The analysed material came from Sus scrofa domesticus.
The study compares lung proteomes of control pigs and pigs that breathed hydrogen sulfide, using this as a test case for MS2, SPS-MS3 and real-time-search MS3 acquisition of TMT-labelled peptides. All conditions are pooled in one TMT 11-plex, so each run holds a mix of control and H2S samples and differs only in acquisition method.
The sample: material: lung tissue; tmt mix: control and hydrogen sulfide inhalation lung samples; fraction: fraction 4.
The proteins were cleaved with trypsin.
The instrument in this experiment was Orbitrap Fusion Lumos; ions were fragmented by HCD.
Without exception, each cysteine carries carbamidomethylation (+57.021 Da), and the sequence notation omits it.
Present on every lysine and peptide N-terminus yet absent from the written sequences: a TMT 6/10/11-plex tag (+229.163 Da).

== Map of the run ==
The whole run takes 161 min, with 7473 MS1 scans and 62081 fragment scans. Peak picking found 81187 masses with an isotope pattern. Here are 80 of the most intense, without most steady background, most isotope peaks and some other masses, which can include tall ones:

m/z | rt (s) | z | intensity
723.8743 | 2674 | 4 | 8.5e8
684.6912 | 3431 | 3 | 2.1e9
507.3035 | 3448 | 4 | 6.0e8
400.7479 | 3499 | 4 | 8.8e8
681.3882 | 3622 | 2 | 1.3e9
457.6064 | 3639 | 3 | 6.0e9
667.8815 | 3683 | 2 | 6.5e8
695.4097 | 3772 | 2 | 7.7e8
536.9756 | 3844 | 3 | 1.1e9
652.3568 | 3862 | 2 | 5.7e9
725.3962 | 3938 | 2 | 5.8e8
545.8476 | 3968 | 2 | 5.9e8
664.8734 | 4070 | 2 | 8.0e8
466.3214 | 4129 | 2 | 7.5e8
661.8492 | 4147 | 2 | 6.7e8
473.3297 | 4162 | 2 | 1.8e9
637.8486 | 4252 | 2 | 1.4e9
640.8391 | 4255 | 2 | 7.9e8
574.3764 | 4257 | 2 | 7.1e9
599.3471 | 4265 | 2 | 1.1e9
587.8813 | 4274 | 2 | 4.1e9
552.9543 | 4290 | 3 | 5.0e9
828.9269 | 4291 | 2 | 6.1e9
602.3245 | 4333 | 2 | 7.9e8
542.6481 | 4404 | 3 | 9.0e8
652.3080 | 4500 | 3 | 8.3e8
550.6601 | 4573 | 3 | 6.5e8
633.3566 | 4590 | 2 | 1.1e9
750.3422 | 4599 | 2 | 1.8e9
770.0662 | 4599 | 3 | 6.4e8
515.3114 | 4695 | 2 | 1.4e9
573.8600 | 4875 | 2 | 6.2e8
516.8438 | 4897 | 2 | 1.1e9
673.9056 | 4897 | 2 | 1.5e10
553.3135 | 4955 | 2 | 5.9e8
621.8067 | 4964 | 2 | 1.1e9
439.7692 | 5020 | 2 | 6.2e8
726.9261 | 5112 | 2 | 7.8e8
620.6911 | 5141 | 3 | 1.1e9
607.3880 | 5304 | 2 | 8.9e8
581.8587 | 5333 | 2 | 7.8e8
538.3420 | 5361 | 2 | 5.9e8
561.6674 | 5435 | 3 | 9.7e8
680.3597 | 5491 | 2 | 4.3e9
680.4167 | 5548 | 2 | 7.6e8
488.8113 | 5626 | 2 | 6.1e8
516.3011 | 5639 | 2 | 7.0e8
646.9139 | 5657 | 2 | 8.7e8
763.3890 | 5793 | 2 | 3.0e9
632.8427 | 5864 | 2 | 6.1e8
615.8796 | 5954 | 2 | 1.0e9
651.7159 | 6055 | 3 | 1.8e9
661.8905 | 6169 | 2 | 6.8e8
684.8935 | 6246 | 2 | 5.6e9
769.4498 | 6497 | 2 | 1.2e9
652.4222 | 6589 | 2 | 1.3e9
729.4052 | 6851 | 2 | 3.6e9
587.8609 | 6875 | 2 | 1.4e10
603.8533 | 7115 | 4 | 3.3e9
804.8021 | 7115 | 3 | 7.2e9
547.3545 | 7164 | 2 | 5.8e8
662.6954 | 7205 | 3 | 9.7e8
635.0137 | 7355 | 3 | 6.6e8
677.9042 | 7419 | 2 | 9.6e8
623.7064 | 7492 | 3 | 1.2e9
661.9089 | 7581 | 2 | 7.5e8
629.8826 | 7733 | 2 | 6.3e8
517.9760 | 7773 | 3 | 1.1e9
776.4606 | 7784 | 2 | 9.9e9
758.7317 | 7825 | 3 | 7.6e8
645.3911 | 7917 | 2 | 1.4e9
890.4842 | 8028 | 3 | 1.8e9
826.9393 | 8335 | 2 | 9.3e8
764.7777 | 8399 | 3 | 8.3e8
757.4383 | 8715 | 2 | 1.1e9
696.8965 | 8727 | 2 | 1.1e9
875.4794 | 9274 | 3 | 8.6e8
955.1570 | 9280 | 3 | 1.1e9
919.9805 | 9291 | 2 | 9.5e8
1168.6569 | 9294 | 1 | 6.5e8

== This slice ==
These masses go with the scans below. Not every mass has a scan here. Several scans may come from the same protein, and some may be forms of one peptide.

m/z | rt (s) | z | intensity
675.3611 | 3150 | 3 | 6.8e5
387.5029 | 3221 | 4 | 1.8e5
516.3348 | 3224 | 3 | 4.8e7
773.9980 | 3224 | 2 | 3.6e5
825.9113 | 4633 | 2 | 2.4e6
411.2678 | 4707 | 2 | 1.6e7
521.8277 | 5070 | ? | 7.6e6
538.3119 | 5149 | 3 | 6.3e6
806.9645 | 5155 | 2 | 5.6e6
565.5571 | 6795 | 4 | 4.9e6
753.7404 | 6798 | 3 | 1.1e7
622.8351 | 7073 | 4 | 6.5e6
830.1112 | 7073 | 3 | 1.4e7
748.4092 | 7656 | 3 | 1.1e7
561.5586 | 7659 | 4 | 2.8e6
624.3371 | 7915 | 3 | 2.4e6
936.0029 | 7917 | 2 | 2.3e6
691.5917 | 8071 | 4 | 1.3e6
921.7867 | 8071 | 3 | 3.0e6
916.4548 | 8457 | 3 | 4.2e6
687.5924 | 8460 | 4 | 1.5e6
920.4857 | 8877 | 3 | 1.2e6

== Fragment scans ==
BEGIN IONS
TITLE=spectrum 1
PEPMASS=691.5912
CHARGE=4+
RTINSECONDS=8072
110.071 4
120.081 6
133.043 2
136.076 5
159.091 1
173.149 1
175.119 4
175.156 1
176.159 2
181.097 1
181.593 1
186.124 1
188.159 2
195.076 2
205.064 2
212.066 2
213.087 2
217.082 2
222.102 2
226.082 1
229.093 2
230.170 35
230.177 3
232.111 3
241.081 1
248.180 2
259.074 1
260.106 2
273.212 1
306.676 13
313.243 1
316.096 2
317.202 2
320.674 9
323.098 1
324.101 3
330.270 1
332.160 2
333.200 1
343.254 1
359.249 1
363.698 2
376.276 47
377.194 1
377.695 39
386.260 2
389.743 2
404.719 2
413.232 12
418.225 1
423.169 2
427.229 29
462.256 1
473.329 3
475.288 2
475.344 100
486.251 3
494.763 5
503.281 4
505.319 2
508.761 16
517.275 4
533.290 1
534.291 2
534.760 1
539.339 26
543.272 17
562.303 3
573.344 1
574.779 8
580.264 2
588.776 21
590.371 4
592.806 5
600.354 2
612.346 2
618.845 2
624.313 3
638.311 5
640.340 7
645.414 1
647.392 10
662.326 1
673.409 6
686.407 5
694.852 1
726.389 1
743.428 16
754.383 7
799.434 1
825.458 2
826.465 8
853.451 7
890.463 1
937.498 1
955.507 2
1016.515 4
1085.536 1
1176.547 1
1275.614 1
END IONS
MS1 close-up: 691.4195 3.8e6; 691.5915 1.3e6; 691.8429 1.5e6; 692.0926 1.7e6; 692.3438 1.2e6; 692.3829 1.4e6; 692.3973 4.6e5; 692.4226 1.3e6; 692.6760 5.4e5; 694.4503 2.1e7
Likeliest peptide: SWHNVYCVINNQEM[Oxidation]GFYK (very strong)
Source protein: Spectrin beta chain (A0A480V3S5)
Fragment assignments: immonium H 110.071 | immonium F 120.081 | immonium C(cam) 133.043 | immonium Y 136.076 | immonium W 159.091 | int. M[Oxidation]G 205.064 | int. NN 229.093 | whole tag 230.170 | int. CV-CO 232.111 | int. CV 260.106 | b1+ 317.202 | b3++ 320.674 | int. YC 324.101 | y1-NH3+ 359.249 | y1+ 376.276 | b4++ 377.695 | b5-H2O++ 418.225 | int. VYC 423.169 | b5++ 427.229 | a2+ 475.288 | b2+ 503.281 | b6++ 508.761 | y2+ 539.339 | b7-NH3++ 580.264 | b7++ 588.776 | a3+ 612.346 | b8++ 638.311 | b3+ 640.340 | y3+ 686.407 | b9++ 694.852 | a4+ 726.389 | y4+ 743.428 | b4+ 754.383 | a5+ 825.458 | y5-CH4SO+ 826.465 | b5+ 853.451 | y5+ 890.463 | y6-CH4SO+ 955.507 | b6+ 1016.515 | b7+ 1176.547 | b8+ 1275.614

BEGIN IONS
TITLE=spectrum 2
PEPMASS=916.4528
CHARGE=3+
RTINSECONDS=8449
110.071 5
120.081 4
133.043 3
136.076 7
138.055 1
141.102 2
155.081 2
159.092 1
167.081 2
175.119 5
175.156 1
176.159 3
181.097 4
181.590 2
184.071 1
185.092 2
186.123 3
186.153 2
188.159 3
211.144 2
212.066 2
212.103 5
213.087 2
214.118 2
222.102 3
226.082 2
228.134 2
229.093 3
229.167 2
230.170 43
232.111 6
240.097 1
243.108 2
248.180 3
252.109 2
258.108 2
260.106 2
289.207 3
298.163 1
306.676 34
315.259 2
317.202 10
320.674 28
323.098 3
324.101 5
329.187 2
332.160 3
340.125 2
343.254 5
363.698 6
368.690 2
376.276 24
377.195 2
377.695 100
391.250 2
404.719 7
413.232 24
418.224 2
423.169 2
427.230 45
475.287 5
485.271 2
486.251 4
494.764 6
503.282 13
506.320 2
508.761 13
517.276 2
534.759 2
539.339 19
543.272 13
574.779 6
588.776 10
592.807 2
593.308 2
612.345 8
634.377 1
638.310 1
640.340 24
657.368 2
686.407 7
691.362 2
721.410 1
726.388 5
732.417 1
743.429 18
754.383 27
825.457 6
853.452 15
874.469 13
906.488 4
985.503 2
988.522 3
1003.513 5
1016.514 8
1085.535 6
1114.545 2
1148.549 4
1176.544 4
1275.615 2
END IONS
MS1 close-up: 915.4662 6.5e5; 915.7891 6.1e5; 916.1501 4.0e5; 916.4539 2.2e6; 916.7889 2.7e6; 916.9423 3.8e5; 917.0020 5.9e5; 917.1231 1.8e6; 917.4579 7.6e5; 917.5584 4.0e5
Relative to scan 1, the neutral mass is about 16.00 Da lighter. Shared peaks include that scan's b7+, b7++, b8+, b8++, y1+, y2+, y3+ and y4+. Shifted by that mass: scan 1's y5+ to 874.469.
Likeliest peptide: SWHNVYCVINNQEMGFYK (very strong)
Source protein: Spectrin beta chain (A0A480V3S5)
Fragment assignments: immonium H 110.071 | immonium F 120.081 | immonium C(cam) 133.043 | immonium Y 136.076 | immonium W 159.092 | int. NV-CO 186.123 | int. NV 214.118 | int. IN 228.134 | int. NN 229.093 | whole tag 230.170 | int. CV-CO 232.111 | int. QE-H2O 240.097 | int. NQ 243.108 | int. HN 252.109 | int. QE 258.108 | int. CV 260.106 | a1+ 289.207 | b1+ 317.202 | b3++ 320.674 | int. YC 324.101 | b4-H2O++ 368.690 | y1+ 376.276 | b4++ 377.695 | b5-H2O++ 418.224 | int. VYC 423.169 | b5++ 427.230 | a2+ 475.287 | b2-H2O+ 485.271 | b2+ 503.282 | b6++ 508.761 | y2+ 539.339 | b7++ 588.776 | a3+ 612.345 | b8++ 638.310 | b3+ 640.340 | y3+ 686.407 | a4+ 726.388 | y4+ 743.429 | b4+ 754.383 | a5+ 825.457 | b5+ 853.452 | y5+ 874.469 | y6-H2O+ 985.503 | a6+ 988.522 | y6+ 1003.513 | b6+ 1016.514 | y7-NH3+ 1114.545 | a7+ 1148.549 | b7+ 1176.544 | b8+ 1275.615

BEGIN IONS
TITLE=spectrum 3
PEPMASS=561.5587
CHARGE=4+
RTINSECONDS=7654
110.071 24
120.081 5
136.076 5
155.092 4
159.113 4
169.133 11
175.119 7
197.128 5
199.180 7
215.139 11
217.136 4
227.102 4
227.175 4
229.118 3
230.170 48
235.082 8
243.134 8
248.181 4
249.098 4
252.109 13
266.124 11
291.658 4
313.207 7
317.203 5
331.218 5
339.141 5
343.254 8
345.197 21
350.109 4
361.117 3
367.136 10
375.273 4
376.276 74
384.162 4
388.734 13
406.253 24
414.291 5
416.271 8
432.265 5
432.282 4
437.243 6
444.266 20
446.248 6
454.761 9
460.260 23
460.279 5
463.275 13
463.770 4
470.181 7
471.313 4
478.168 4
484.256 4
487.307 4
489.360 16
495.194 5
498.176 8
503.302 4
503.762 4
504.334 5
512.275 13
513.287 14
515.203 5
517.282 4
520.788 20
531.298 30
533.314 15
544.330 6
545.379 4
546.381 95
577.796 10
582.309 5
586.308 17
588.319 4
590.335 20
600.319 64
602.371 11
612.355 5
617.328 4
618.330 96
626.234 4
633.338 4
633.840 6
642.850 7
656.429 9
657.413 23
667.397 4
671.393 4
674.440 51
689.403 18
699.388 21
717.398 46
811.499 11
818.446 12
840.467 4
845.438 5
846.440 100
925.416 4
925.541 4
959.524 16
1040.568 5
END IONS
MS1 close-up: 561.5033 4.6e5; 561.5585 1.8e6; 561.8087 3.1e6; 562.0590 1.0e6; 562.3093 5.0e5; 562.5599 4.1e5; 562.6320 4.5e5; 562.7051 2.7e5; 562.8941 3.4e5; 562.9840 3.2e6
Likeliest peptide: DVSSVELLMN[Deamidated]NHQGIK (strong); else DVSSVELLMNN[Deamidated]HQGIK (very weak)
The peaks do not settle the modification site.
Source protein: Spectrin beta chain (A0A480V3S5)
Fragment assignments (top candidate): immonium H 110.071 | int. LL-CO 199.180 | int. EL-CO 215.139 | int. LL 227.175 | int. VE 229.118 | whole tag 230.170 | int. EL 243.134 | int. NH 252.109 | int. HQ 266.124 | a1+ 317.203 | b1+ 345.197 | int. MN[Deamidated]N 361.117 | int. N[Deamidated]NH 367.136 | y1+ 376.276 | y5++ 406.253 | a2+ 416.271 | b2+ 444.266 | y6-NH3++ 454.761 | y6++ 463.275 | y2+ 489.360 | int. N[Deamidated]NHQ 495.194 | int. MN[Deamidated]NH 498.176 | a3+ 503.302 | y7-NH3++ 512.275 | b3-H2O+ 513.287 | y7++ 520.788 | b3+ 531.298 | y3+ 546.381 | y8-NH3++ 577.796 | y8++ 586.308 | a4+ 590.335 | b4-H2O+ 600.319 | b4+ 618.330 | y9++ 642.850 | y4-H2O+ 656.429 | y4-NH3+ 657.413 | y4+ 674.440 | a5+ 689.403 | y10++ 699.388 | b5+ 717.398 | y5+ 811.499 | a6+ 818.446 | b6+ 846.440 | y6+ 925.541 | b7+ 959.524 | y7+ 1040.568

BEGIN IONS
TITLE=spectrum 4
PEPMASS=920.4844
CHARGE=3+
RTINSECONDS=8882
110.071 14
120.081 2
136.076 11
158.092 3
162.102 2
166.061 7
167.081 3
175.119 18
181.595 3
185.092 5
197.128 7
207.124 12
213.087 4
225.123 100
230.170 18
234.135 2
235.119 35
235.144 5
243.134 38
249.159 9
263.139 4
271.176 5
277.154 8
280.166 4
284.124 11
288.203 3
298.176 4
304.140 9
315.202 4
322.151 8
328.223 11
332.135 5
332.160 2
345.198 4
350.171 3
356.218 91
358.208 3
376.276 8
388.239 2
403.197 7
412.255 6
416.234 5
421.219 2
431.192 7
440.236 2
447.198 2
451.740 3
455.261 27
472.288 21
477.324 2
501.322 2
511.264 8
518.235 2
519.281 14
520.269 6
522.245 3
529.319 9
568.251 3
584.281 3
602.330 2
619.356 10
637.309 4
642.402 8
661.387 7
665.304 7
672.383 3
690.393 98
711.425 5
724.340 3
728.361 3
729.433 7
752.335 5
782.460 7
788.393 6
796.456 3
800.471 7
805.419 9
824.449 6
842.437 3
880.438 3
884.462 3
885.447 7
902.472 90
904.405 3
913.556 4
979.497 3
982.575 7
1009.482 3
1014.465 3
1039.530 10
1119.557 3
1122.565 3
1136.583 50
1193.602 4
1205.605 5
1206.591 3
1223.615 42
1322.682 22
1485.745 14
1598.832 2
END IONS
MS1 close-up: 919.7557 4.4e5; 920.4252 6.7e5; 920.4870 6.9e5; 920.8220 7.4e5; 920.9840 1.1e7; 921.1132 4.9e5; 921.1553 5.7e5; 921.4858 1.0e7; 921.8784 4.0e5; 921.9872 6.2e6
Likeliest peptide: not identified

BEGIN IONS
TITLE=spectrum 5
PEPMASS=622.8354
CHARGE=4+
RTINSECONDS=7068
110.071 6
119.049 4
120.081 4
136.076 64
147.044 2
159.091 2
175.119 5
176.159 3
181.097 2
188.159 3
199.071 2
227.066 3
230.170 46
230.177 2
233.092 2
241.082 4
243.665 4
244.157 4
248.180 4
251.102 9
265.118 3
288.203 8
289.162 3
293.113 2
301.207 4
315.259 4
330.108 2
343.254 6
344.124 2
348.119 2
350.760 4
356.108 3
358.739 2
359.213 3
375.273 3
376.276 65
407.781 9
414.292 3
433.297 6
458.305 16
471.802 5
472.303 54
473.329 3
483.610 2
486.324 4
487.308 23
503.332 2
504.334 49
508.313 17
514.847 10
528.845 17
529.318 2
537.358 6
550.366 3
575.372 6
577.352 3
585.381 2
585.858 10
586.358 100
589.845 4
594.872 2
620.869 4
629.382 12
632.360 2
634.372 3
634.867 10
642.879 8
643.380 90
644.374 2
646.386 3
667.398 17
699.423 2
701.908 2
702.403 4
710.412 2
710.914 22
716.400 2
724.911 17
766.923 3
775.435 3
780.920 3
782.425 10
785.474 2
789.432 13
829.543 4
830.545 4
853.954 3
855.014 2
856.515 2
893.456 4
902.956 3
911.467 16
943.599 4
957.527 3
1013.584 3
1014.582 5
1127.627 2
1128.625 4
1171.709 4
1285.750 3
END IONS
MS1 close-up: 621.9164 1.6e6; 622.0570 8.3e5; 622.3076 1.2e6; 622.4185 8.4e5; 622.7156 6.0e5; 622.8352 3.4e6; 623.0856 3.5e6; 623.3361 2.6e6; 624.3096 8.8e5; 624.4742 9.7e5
Likeliest peptide: IKNEIDNYEEDYQK (very strong)
Source protein: Spectrin beta chain (A0A480V3S5)
Fragment assignments: immonium Y 136.076 | whole tag 230.170 | y2-NH3++ 244.157 | int. YE-CO 265.118 | int. YE 293.113 | a1+ 315.259 | b1+ 343.254 | b2++ 350.760 | y1+ 376.276 | b3++ 407.781 | b4++ 472.303 | y2-H2O+ 486.324 | y2-NH3+ 487.308 | y2+ 504.334 | b5++ 528.845 | b6-H2O++ 577.352 | b6++ 586.358 | b7-H2O++ 634.372 | b7-NH3++ 634.867 | b7++ 643.380 | y3+ 667.398 | b8-NH3++ 716.400 | b8++ 724.911 | b9-NH3++ 780.920 | y4+ 782.425 | b9++ 789.432 | b10++ 853.954 | y5-H2O+ 893.456 | b11-NH3++ 902.956 | y5+ 911.467 | b4+ 943.599 | b6+ 1171.709 | b7+ 1285.750

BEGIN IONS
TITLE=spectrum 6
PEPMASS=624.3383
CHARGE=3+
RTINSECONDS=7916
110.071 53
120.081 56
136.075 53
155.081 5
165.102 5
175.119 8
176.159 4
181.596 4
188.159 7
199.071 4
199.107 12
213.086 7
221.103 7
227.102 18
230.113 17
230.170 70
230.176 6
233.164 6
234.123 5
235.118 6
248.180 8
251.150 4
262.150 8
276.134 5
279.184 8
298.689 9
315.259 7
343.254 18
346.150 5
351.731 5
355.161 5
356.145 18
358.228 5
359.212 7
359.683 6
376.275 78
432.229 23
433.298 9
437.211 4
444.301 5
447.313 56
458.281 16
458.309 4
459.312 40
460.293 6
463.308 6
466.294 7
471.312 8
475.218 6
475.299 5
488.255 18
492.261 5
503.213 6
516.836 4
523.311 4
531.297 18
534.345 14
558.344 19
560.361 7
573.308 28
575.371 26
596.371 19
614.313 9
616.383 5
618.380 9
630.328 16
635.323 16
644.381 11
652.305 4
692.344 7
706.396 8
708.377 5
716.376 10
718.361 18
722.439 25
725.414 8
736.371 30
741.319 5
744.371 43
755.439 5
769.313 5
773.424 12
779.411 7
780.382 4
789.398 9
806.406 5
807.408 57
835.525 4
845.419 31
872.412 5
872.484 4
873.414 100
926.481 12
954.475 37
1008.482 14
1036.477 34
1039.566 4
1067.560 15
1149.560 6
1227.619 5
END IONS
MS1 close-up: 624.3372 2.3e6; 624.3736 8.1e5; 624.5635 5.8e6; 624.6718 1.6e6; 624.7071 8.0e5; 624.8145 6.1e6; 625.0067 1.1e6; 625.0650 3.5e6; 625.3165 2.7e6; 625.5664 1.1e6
Likeliest peptide: LN[Deamidated]DGNEYLFQAK (very strong)
Source protein: Spectrin beta chain (A0A480V3S5)
Fragment assignments: immonium F 120.081 | immonium Y 136.075 | whole tag 230.170 | a1+ 315.259 | b1+ 343.254 | y1+ 376.275 | y2+ 447.313 | b2+ 458.281 | y3-NH3+ 558.344 | b3+ 573.308 | y3+ 575.371 | b4+ 630.328 | a5+ 716.376 | y4+ 722.439 | b5+ 744.371 | y5+ 835.525 | a6+ 845.419 | b6+ 873.414 | a7+ 1008.482 | b7+ 1036.477 | b8+ 1149.560

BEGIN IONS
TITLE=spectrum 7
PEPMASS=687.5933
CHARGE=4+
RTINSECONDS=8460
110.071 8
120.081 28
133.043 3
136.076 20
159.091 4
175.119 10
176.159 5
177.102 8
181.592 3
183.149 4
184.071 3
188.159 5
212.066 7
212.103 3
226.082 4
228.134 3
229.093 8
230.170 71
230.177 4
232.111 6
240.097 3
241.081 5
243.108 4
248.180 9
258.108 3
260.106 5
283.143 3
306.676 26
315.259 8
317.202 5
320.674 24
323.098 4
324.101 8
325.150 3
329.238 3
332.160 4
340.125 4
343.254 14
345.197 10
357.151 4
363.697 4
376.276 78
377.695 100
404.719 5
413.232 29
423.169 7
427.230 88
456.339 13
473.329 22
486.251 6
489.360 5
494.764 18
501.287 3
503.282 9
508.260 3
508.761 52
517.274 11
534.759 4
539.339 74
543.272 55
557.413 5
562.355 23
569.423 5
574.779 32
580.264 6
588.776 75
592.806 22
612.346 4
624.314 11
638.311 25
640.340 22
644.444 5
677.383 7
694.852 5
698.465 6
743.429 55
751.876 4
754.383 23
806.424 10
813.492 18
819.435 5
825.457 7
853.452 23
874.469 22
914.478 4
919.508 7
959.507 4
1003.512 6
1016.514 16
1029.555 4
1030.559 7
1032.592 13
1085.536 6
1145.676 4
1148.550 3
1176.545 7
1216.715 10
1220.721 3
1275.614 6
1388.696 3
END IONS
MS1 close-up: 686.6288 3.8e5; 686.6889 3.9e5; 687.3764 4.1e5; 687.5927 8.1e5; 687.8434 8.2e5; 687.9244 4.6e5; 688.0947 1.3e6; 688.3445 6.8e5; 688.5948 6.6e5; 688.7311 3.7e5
The same neutral mass as scan 2, in a different charge state and at about the same time. Shared peaks include that scan's b7++, b8+, b8++, y1+, y2+, y4+, y5+ and y6+.
Likeliest peptide: SWHNVYCVINNQEMGFYK (very strong)
Source protein: Spectrin beta chain (A0A480V3S5)
Fragment assignments: immonium H 110.071 | immonium F 120.081 | immonium C(cam) 133.043 | immonium Y 136.076 | immonium W 159.091 | int. IN 228.134 | int. NN 229.093 | whole tag 230.170 | int. CV-CO 232.111 | int. QE-H2O 240.097 | int. NQ 243.108 | int. QE 258.108 | int. CV 260.106 | b1+ 317.202 | b3++ 320.674 | int. YC 324.101 | int. NNQ 357.151 | y1+ 376.276 | b4++ 377.695 | int. VYC 423.169 | b5++ 427.230 | b2+ 503.282 | b6++ 508.761 | y2+ 539.339 | b7-NH3++ 580.264 | b7++ 588.776 | a3+ 612.346 | b8++ 638.311 | b3+ 640.340 | b9++ 694.852 | y4+ 743.429 | b10++ 751.876 | b4+ 754.383 | a5+ 825.457 | b5+ 853.452 | y5+ 874.469 | y6+ 1003.512 | b6+ 1016.514 | a7+ 1148.550 | b7+ 1176.545 | b8+ 1275.614 | b9+ 1388.696

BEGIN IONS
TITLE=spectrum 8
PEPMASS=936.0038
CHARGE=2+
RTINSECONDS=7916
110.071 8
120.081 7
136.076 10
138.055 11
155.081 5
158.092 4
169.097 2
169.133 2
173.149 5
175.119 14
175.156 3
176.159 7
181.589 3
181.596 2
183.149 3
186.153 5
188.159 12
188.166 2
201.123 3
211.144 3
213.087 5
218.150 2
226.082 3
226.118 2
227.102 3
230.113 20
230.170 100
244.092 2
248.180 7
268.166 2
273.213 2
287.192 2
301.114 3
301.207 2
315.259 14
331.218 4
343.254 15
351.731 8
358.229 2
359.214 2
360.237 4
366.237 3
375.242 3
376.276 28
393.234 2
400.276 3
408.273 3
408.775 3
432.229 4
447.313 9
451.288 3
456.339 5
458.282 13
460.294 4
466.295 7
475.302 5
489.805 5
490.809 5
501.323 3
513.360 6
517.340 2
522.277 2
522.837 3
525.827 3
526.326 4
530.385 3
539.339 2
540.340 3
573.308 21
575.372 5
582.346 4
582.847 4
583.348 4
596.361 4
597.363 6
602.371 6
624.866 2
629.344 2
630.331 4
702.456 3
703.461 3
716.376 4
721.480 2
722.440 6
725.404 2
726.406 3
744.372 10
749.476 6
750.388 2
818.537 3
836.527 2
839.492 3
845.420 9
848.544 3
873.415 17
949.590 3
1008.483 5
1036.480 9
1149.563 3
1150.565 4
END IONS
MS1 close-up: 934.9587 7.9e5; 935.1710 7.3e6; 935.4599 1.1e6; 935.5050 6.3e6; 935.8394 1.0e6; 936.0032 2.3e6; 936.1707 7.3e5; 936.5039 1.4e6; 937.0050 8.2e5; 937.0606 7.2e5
Same neutral mass as scan 6, at another charge and at about the same time. Shared peaks include that scan's b5+, b6+, b7+, b8+, y1+, y2+, y3+ and y4+.
Likeliest peptide: LN[Deamidated]DGNEYLFQAK (very strong)
Source protein: Spectrin beta chain (A0A480V3S5)
Fragment assignments: immonium F 120.081 | immonium Y 136.076 | whole tag 230.170 | int. GNE 301.114 | a1+ 315.259 | b1+ 343.254 | y1+ 376.276 | y2+ 447.313 | b2+ 458.282 | b3+ 573.308 | y3+ 575.372 | b4+ 630.331 | a5+ 716.376 | y4+ 722.440 | b5+ 744.372 | a6+ 845.420 | b6+ 873.415 | a7+ 1008.483 | b7+ 1036.480 | b8+ 1149.563 | b8+ iso1 1150.565

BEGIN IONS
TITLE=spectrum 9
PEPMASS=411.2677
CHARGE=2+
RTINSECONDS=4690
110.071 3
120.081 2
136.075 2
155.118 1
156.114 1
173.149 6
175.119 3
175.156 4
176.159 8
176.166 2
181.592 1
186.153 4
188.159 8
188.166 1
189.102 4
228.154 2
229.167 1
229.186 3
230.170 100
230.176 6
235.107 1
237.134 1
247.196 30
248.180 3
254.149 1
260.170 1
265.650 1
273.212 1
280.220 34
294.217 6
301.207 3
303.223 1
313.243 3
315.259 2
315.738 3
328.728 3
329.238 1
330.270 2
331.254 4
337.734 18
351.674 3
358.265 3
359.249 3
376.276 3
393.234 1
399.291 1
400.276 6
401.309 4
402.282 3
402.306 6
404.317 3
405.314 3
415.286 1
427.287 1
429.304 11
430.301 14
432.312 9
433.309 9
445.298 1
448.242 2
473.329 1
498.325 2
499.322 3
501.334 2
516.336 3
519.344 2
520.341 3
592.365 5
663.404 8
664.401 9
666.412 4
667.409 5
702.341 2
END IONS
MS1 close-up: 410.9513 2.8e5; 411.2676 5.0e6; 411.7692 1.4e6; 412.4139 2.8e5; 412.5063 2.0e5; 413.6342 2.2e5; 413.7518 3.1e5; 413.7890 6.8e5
Likeliest peptide: unidentified

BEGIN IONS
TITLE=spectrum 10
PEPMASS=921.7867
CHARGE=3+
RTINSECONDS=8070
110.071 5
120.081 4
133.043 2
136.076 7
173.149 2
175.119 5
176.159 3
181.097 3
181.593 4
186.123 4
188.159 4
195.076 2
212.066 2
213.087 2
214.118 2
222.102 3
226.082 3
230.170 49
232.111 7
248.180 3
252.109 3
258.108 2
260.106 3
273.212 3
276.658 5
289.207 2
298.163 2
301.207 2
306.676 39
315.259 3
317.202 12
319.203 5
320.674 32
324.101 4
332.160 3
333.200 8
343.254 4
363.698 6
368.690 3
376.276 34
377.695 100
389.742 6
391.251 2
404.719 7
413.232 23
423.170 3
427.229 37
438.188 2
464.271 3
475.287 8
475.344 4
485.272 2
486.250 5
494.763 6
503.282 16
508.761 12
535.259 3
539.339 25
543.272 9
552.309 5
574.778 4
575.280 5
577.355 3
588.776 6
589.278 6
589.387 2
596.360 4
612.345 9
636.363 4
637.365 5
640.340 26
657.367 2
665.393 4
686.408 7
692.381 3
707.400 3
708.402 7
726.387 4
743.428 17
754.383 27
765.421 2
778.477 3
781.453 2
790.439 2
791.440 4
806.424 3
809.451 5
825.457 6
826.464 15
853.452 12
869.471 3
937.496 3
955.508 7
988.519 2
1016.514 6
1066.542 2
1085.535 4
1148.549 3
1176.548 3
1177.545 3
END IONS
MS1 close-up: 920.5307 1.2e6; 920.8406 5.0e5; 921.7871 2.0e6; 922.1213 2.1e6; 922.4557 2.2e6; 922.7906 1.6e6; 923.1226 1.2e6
The same neutral mass as scan 1, in a different charge state and at about the same time. Shared peaks include scan 1's b6+, b6++, b7+, b7++, y1+, y2+, y3+ and y4+.
Likeliest peptide: SWHNVYCVINNQEM[Oxidation]GFYK (very strong)
Source protein: Spectrin beta chain (A0A480V3S5)
Fragment assignments: immonium H 110.071 | immonium F 120.081 | immonium C(cam) 133.043 | immonium Y 136.076 | int. NV-CO 186.123 | int. NV 214.118 | whole tag 230.170 | int. CV-CO 232.111 | int. HN 252.109 | int. QE 258.108 | int. CV 260.106 | a1+ 289.207 | b1+ 317.202 | b3++ 320.674 | int. YC 324.101 | b4-H2O++ 368.690 | y1+ 376.276 | b4++ 377.695 | int. VYC 423.170 | b5++ 427.229 | int. WHN 438.188 | a2+ 475.287 | b2-H2O+ 485.272 | b2+ 503.282 | b6++ 508.761 | y2+ 539.339 | b7++ 588.776 | b7++ iso1 589.278 | a3+ 612.345 | b3+ 640.340 | y3+ 686.408 | a4+ 726.387 | y4+ 743.428 | b4+ 754.383 | a5+ 825.457 | y5-CH4SO+ 826.464 | b5+ 853.452 | y6-CH4SO+ 955.508 | a6+ 988.519 | b6+ 1016.514 | a7+ 1148.549 | b7+ 1176.548 | b7+ iso1 1177.545

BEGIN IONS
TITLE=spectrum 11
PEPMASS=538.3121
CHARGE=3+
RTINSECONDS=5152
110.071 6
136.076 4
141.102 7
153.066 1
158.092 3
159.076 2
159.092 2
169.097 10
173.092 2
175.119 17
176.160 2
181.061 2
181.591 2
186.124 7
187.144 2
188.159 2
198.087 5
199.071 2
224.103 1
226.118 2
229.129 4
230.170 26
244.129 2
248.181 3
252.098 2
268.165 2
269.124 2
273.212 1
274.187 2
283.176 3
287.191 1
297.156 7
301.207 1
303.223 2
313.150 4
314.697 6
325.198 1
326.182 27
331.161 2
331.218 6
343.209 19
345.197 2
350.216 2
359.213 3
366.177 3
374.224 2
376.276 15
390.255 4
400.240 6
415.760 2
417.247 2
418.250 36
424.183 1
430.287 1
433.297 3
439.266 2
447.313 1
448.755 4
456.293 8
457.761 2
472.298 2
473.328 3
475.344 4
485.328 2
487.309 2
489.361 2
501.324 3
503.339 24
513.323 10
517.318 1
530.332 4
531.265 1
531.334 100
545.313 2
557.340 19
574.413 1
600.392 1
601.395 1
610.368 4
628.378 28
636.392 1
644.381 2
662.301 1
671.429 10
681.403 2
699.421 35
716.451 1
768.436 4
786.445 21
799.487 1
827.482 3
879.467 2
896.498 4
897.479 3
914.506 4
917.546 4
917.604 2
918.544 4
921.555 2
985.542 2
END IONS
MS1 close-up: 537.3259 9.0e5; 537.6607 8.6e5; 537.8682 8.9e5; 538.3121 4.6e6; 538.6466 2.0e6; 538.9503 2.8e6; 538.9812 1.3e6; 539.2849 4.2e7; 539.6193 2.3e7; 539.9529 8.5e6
Likeliest peptide: TSLPAQSAATLPAR (very strong)
Source protein: Spectrin beta chain (A0A480V3S5)
Fragment assignments: int. PA-CO 141.102 | y1-NH3+ 158.092 | int. SA 159.076 | int. PA 169.097 | int. AT 173.092 | y1+ 175.119 | int. AAT-H2O 226.118 | y2-NH3+ 229.129 | whole tag 230.170 | int. AAT 244.129 | int. PAQ 297.156 | a1+ 303.223 | y3-H2O+ 325.198 | y3-NH3+ 326.182 | int. SAAT 331.161 | b1+ 331.218 | y3+ 343.209 | a2+ 390.255 | b2-H2O+ 400.240 | b2+ 418.250 | y4-NH3+ 439.266 | y9-H2O++ 448.755 | y4+ 456.293 | y9++ 457.761 | a3+ 503.339 | b3-H2O+ 513.323 | b3+ 531.334 | y5+ 557.340 | a5+ 671.429 | b5+ 699.421 | y8-H2O+ 768.436 | y8+ 786.445 | a6+ 799.487 | b6+ 827.482 | b7-H2O+ 896.498 | b7-NH3+ 897.479 | b7+ 914.506

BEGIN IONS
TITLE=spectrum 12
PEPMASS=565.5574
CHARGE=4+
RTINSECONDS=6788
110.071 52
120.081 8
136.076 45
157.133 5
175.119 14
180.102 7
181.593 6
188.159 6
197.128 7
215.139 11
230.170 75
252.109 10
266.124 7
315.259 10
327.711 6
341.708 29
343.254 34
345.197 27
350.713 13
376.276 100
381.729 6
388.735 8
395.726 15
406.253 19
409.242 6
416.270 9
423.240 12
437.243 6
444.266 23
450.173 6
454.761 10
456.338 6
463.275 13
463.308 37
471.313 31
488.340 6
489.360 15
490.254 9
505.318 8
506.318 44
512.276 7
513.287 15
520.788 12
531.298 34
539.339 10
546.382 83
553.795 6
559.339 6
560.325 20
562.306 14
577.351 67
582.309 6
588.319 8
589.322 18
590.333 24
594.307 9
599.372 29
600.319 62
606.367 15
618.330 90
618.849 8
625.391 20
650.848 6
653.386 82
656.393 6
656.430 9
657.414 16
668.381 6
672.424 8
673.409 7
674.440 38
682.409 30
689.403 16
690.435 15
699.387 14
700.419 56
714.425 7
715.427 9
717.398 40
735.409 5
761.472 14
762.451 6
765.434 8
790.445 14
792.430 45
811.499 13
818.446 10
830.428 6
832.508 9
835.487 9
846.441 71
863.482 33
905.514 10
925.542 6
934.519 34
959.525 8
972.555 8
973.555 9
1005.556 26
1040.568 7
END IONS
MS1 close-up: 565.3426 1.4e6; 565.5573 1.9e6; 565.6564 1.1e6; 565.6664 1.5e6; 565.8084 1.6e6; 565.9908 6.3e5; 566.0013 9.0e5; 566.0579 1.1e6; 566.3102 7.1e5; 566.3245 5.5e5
Compared with scan 3, this peptide measures about 15.99 Da heavier. Shared peaks include that scan's y3+, y4+, y5+, y5++, y6+, y6++, y7+ and y7++. Shifted by that mass, divided by the ion's charge: scan 3's y8++ to 594.307, y9++ to 650.848.
Likeliest peptide: DVSSVELLM[Oxidation]N[Deamidated]NHQGIK (strong)
Source protein: Spectrin beta chain (A0A480V3S5)
Fragment assignments: immonium H 110.071 | whole tag 230.170 | b1+ 345.197 | y1+ 376.276 | y5++ 406.253 | a2+ 416.270 | b2+ 444.266 | y6-NH3++ 454.761 | y6++ 463.275 | y2+ 489.360 | y7-NH3++ 512.276 | b3-H2O+ 513.287 | y7++ 520.788 | b3+ 531.298 | y3+ 546.382 | y8-CH4SO++ 562.306 | a4+ 590.333 | y8++ 594.307 | b4-H2O+ 600.319 | b4+ 618.330 | y9-CH4SO++ 618.849 | y9++ 650.848 | y4-H2O+ 656.430 | y4-NH3+ 657.414 | y4+ 674.440 | a5+ 689.403 | b5-H2O+ 699.387 | b5+ 717.398 | y5+ 811.499 | a6+ 818.446 | b6+ 846.441 | y6+ 925.542 | b7+ 959.525 | y7+ 1040.568

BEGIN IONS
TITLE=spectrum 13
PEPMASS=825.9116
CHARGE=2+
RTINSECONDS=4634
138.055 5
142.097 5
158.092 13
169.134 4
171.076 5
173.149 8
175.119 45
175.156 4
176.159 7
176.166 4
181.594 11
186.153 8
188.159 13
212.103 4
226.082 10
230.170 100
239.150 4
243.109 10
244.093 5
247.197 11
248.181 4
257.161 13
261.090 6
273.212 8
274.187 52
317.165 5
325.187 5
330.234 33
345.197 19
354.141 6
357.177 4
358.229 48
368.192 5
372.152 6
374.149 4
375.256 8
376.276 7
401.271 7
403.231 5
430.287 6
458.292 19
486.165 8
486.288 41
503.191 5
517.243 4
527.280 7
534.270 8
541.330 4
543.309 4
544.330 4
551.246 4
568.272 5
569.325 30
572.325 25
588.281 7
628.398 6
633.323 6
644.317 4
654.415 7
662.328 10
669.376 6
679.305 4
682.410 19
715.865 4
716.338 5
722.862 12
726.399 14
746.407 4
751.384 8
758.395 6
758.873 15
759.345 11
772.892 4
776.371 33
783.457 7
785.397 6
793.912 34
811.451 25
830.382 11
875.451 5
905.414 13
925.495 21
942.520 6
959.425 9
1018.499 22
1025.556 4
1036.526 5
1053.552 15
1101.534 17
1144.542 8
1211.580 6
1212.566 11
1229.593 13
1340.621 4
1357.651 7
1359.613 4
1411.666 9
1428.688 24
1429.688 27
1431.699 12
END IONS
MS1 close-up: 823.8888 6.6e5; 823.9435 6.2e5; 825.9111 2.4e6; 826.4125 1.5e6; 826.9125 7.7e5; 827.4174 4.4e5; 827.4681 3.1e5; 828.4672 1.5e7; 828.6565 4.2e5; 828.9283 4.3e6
Likeliest peptide: QQM[Oxidation]LENQMEVR (very strong)
Source protein: Spectrin beta chain (A0A480V3S5)
Fragment assignments: y1-NH3+ 158.092 | y1+ 175.119 | whole tag 230.170 | y2-NH3+ 257.161 | y2+ 274.187 | a1+ 330.234 | int. ENQ-H2O 354.141 | int. LEN 357.177 | b1+ 358.229 | int. ENQ 372.152 | int. NQM 374.149 | y3+ 403.231 | a2+ 458.292 | b2+ 486.288 | int. ENQM 503.191 | y4-NH3+ 517.243 | y4+ 534.270 | b3-CH4SO+ 569.325 | b3+ 633.323 | y5-H2O+ 644.317 | y5+ 662.328 | b4-CH4SO+ 682.410 | b4+ 746.407 | y6-NH3+ 759.345 | y6+ 776.371 | precursor-CH4SO++ 793.912 | b5-CH4SO+ 811.451 | b5+ 875.451 | y7+ 905.414 | b6-CH4SO+ 925.495 | y8+ 1018.499 | b7-CH4SO+ 1053.552 | y9-CH4SO+ 1101.534 | y10-CH4SO+ 1229.593 | b9-H2O+ 1359.613

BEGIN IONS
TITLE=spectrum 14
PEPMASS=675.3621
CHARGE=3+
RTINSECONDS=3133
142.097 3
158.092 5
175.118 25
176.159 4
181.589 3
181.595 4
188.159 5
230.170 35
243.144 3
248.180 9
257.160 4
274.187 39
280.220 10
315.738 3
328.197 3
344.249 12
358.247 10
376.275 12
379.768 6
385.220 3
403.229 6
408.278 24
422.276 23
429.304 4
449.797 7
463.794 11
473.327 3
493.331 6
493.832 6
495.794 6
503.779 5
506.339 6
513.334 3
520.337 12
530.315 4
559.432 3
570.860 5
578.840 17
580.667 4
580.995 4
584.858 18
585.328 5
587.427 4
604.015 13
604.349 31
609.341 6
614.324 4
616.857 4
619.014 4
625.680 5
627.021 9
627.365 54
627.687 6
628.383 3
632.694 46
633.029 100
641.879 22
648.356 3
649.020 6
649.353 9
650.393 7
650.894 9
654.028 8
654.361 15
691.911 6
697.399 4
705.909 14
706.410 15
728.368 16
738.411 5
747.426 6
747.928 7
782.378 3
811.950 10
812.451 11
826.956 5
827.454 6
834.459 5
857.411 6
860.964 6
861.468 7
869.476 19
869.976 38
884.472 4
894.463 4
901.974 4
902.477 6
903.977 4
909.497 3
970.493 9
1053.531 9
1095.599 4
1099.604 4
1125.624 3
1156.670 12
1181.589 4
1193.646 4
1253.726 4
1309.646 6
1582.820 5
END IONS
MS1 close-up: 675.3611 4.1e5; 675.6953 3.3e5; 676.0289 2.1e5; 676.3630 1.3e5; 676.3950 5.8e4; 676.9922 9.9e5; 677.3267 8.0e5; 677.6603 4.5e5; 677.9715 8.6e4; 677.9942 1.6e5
Against scan 13, this peptide measures about 373.26 Da heavier. Shared peaks include scan 13's y1+, y2+ and y3+.
Likeliest peptide: KQQM[Oxidation]LENQM[Oxidation]EVR (strong)
Source protein: Spectrin beta chain (A0A480V3S5)
Fragment assignments: y1-NH3+ 158.092 | y1+ 175.118 | whole tag 230.170 | y2-NH3+ 257.160 | y2+ 274.187 | b2++ 358.247 | y3-H2O+ 385.220 | y3+ 403.229 | b3++ 422.276 | b4++ 495.794 | a1+ 559.432 | b1+ 587.427 | y5-CH4SO+ 614.324 | b6++ 616.857 | precursor-CH4SO+++ 654.028 | precursor-CH4SO+++ iso1 654.361 | y6-CH4SO+ 728.368 | y7-CH4SO+ 857.411 | y8-CH4SO+ 970.493

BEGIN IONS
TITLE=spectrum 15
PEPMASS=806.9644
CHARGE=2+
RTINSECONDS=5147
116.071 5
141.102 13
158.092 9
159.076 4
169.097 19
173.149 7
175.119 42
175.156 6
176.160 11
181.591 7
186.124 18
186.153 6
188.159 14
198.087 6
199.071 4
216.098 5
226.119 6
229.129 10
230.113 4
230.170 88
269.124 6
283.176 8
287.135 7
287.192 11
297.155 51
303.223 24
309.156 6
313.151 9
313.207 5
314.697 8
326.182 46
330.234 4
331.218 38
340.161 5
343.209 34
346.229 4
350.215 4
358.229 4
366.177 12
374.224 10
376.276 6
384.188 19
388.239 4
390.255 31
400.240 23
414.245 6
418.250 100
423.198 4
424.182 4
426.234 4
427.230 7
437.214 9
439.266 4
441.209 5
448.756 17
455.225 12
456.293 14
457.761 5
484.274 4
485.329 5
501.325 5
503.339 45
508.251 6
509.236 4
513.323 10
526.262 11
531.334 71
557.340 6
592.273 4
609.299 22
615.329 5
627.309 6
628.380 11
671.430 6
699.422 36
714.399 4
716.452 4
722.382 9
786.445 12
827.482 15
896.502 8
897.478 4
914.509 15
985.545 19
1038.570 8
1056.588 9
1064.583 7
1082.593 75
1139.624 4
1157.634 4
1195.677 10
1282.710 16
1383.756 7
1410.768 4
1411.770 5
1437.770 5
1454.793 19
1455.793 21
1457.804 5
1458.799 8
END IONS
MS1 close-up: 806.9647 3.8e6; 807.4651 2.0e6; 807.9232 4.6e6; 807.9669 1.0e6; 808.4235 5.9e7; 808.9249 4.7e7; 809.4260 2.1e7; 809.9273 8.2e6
The same neutral mass as scan 11, in a different charge state and at about the same time. Recurring here: scan 11's b5+, b6+, b7+, y1+, y3+, y4+, y5+ and y8+.
Likeliest peptide: TSLPAQSAATLPAR (very strong)
Source protein: Spectrin beta chain (A0A480V3S5)
Fragment assignments: int. PA-CO 141.102 | y1-NH3+ 158.092 | int. SA 159.076 | int. PA 169.097 | y1+ 175.119 | int. QS-H2O 198.087 | int. QS 216.098 | y2-NH3+ 229.129 | int. SAA 230.113 | whole tag 230.170 | int. AQS-H2O 269.124 | int. AQS 287.135 | int. PAQ 297.155 | a1+ 303.223 | y3-NH3+ 326.182 | b1+ 331.218 | y3+ 343.209 | int. PAQS 384.188 | a2+ 390.255 | b2-H2O+ 400.240 | b2+ 418.250 | y4-NH3+ 439.266 | y9-H2O++ 448.756 | int. PAQSA 455.225 | y4+ 456.293 | y10-H2O++ 484.274 | a3+ 503.339 | b3-H2O+ 513.323 | int. PAQSAA 526.262 | b3+ 531.334 | y5+ 557.340 | b4+ 628.380 | a5+ 671.430 | b5+ 699.422 | y8+ 786.445 | b6+ 827.482 | b7-H2O+ 896.502 | b7+ 914.509 | b8+ 985.545 | b9-H2O+ 1038.570 | b9+ 1056.588 | y11-H2O+ 1064.583 | y11+ 1082.593 | b10-H2O+ 1139.624 | b10+ 1157.634 | y12+ 1195.677 | y13+ 1282.710

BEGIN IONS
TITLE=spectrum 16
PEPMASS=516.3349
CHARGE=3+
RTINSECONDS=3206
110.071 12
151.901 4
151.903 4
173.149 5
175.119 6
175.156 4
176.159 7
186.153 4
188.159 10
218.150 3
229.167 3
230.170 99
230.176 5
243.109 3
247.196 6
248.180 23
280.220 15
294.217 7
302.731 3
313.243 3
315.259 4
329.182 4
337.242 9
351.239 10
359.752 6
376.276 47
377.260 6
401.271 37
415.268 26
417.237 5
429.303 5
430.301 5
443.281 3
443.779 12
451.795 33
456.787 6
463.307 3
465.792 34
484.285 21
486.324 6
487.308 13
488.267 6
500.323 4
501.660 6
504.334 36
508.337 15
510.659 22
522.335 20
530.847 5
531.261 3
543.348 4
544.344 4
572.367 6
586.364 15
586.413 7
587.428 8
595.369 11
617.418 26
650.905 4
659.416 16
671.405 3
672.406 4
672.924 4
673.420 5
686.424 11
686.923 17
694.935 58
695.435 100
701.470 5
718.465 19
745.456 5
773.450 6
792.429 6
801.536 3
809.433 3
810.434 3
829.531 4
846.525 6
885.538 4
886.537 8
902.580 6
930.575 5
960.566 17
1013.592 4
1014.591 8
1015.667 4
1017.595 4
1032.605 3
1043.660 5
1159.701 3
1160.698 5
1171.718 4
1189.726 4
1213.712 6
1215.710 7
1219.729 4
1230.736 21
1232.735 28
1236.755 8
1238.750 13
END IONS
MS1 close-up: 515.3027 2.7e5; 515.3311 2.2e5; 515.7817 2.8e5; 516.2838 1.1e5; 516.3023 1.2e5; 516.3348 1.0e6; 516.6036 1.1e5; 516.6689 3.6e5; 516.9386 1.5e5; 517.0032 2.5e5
Likeliest peptide: KNQTLQK (very strong)
Source protein: Spectrin beta chain (A0A480V3S5)
Fragment assignments: whole tag 230.170 | b1++ 294.217 | b2++ 351.239 | y1+ 376.276 | b3++ 415.268 | b4-H2O++ 456.787 | b4++ 465.792 | y2-H2O+ 486.324 | y2-NH3+ 487.308 | y2+ 504.334 | precursor-NH3+++ 510.659 | b5++ 522.335 | b6++ 586.364 | b1+ 587.428 | y3+ 617.418 | b2+ 701.470 | y4+ 718.465 | a3+ 801.536 | b3+ 829.531 | y5+ 846.525 | a4+ 902.580 | b4+ 930.575 | y6+ 960.566 | a5+ 1015.667 | b5+ 1043.660 | b6+ 1171.718

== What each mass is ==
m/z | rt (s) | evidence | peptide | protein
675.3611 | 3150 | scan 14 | KQQM[Oxidation]LENQM[Oxidation]EVR | Spectrin beta chain (A0A480V3S5)
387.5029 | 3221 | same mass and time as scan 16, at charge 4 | KNQTLQK | Spectrin beta chain (A0A480V3S5)
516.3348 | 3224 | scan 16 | KNQTLQK | Spectrin beta chain (A0A480V3S5)
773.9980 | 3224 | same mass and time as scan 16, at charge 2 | KNQTLQK | Spectrin beta chain (A0A480V3S5)
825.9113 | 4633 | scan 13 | QQM[Oxidation]LENQMEVR | Spectrin beta chain (A0A480V3S5)
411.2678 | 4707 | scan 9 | unknown | -
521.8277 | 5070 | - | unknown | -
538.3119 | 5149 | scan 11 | TSLPAQSAATLPAR | Spectrin beta chain (A0A480V3S5)
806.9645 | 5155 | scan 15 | TSLPAQSAATLPAR | Spectrin beta chain (A0A480V3S5)
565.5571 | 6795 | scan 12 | DVSSVELLM[Oxidation]N[Deamidated]NHQGIK | Spectrin beta chain (A0A480V3S5)
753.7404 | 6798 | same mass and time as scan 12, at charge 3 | DVSSVELLM[Oxidation]N[Deamidated]NHQGIK | Spectrin beta chain (A0A480V3S5)
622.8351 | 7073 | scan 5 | IKNEIDNYEEDYQK | Spectrin beta chain (A0A480V3S5)
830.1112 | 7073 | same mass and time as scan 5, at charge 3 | IKNEIDNYEEDYQK | Spectrin beta chain (A0A480V3S5)
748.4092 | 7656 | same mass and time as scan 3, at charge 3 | DVSSVELLMN[Deamidated]NHQGIK (site uncertain) | Spectrin beta chain (A0A480V3S5)
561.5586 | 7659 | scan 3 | DVSSVELLMN[Deamidated]NHQGIK (site uncertain) | Spectrin beta chain (A0A480V3S5)
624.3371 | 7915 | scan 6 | LN[Deamidated]DGNEYLFQAK | Spectrin beta chain (A0A480V3S5)
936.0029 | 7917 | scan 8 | LN[Deamidated]DGNEYLFQAK | Spectrin beta chain (A0A480V3S5)
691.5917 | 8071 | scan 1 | SWHNVYCVINNQEM[Oxidation]GFYK | Spectrin beta chain (A0A480V3S5)
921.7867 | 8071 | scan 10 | SWHNVYCVINNQEM[Oxidation]GFYK | Spectrin beta chain (A0A480V3S5)
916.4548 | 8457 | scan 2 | SWHNVYCVINNQEMGFYK | Spectrin beta chain (A0A480V3S5)
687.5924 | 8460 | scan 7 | SWHNVYCVINNQEMGFYK | Spectrin beta chain (A0A480V3S5)
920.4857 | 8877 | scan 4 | unknown | -

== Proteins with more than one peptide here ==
- Scans 1, 2, 3, 5, 6, 7, 8, 10, 11, 12, 13, 14, 15 and 16: 8 peptides of Spectrin beta chain (A0A480V3S5). These scans cover residues 1094-1107, 1408-1419, 1513-1519, 1929-1944, 2165-2178, 2208-2225 and 2266-2277 of its 2351 residues.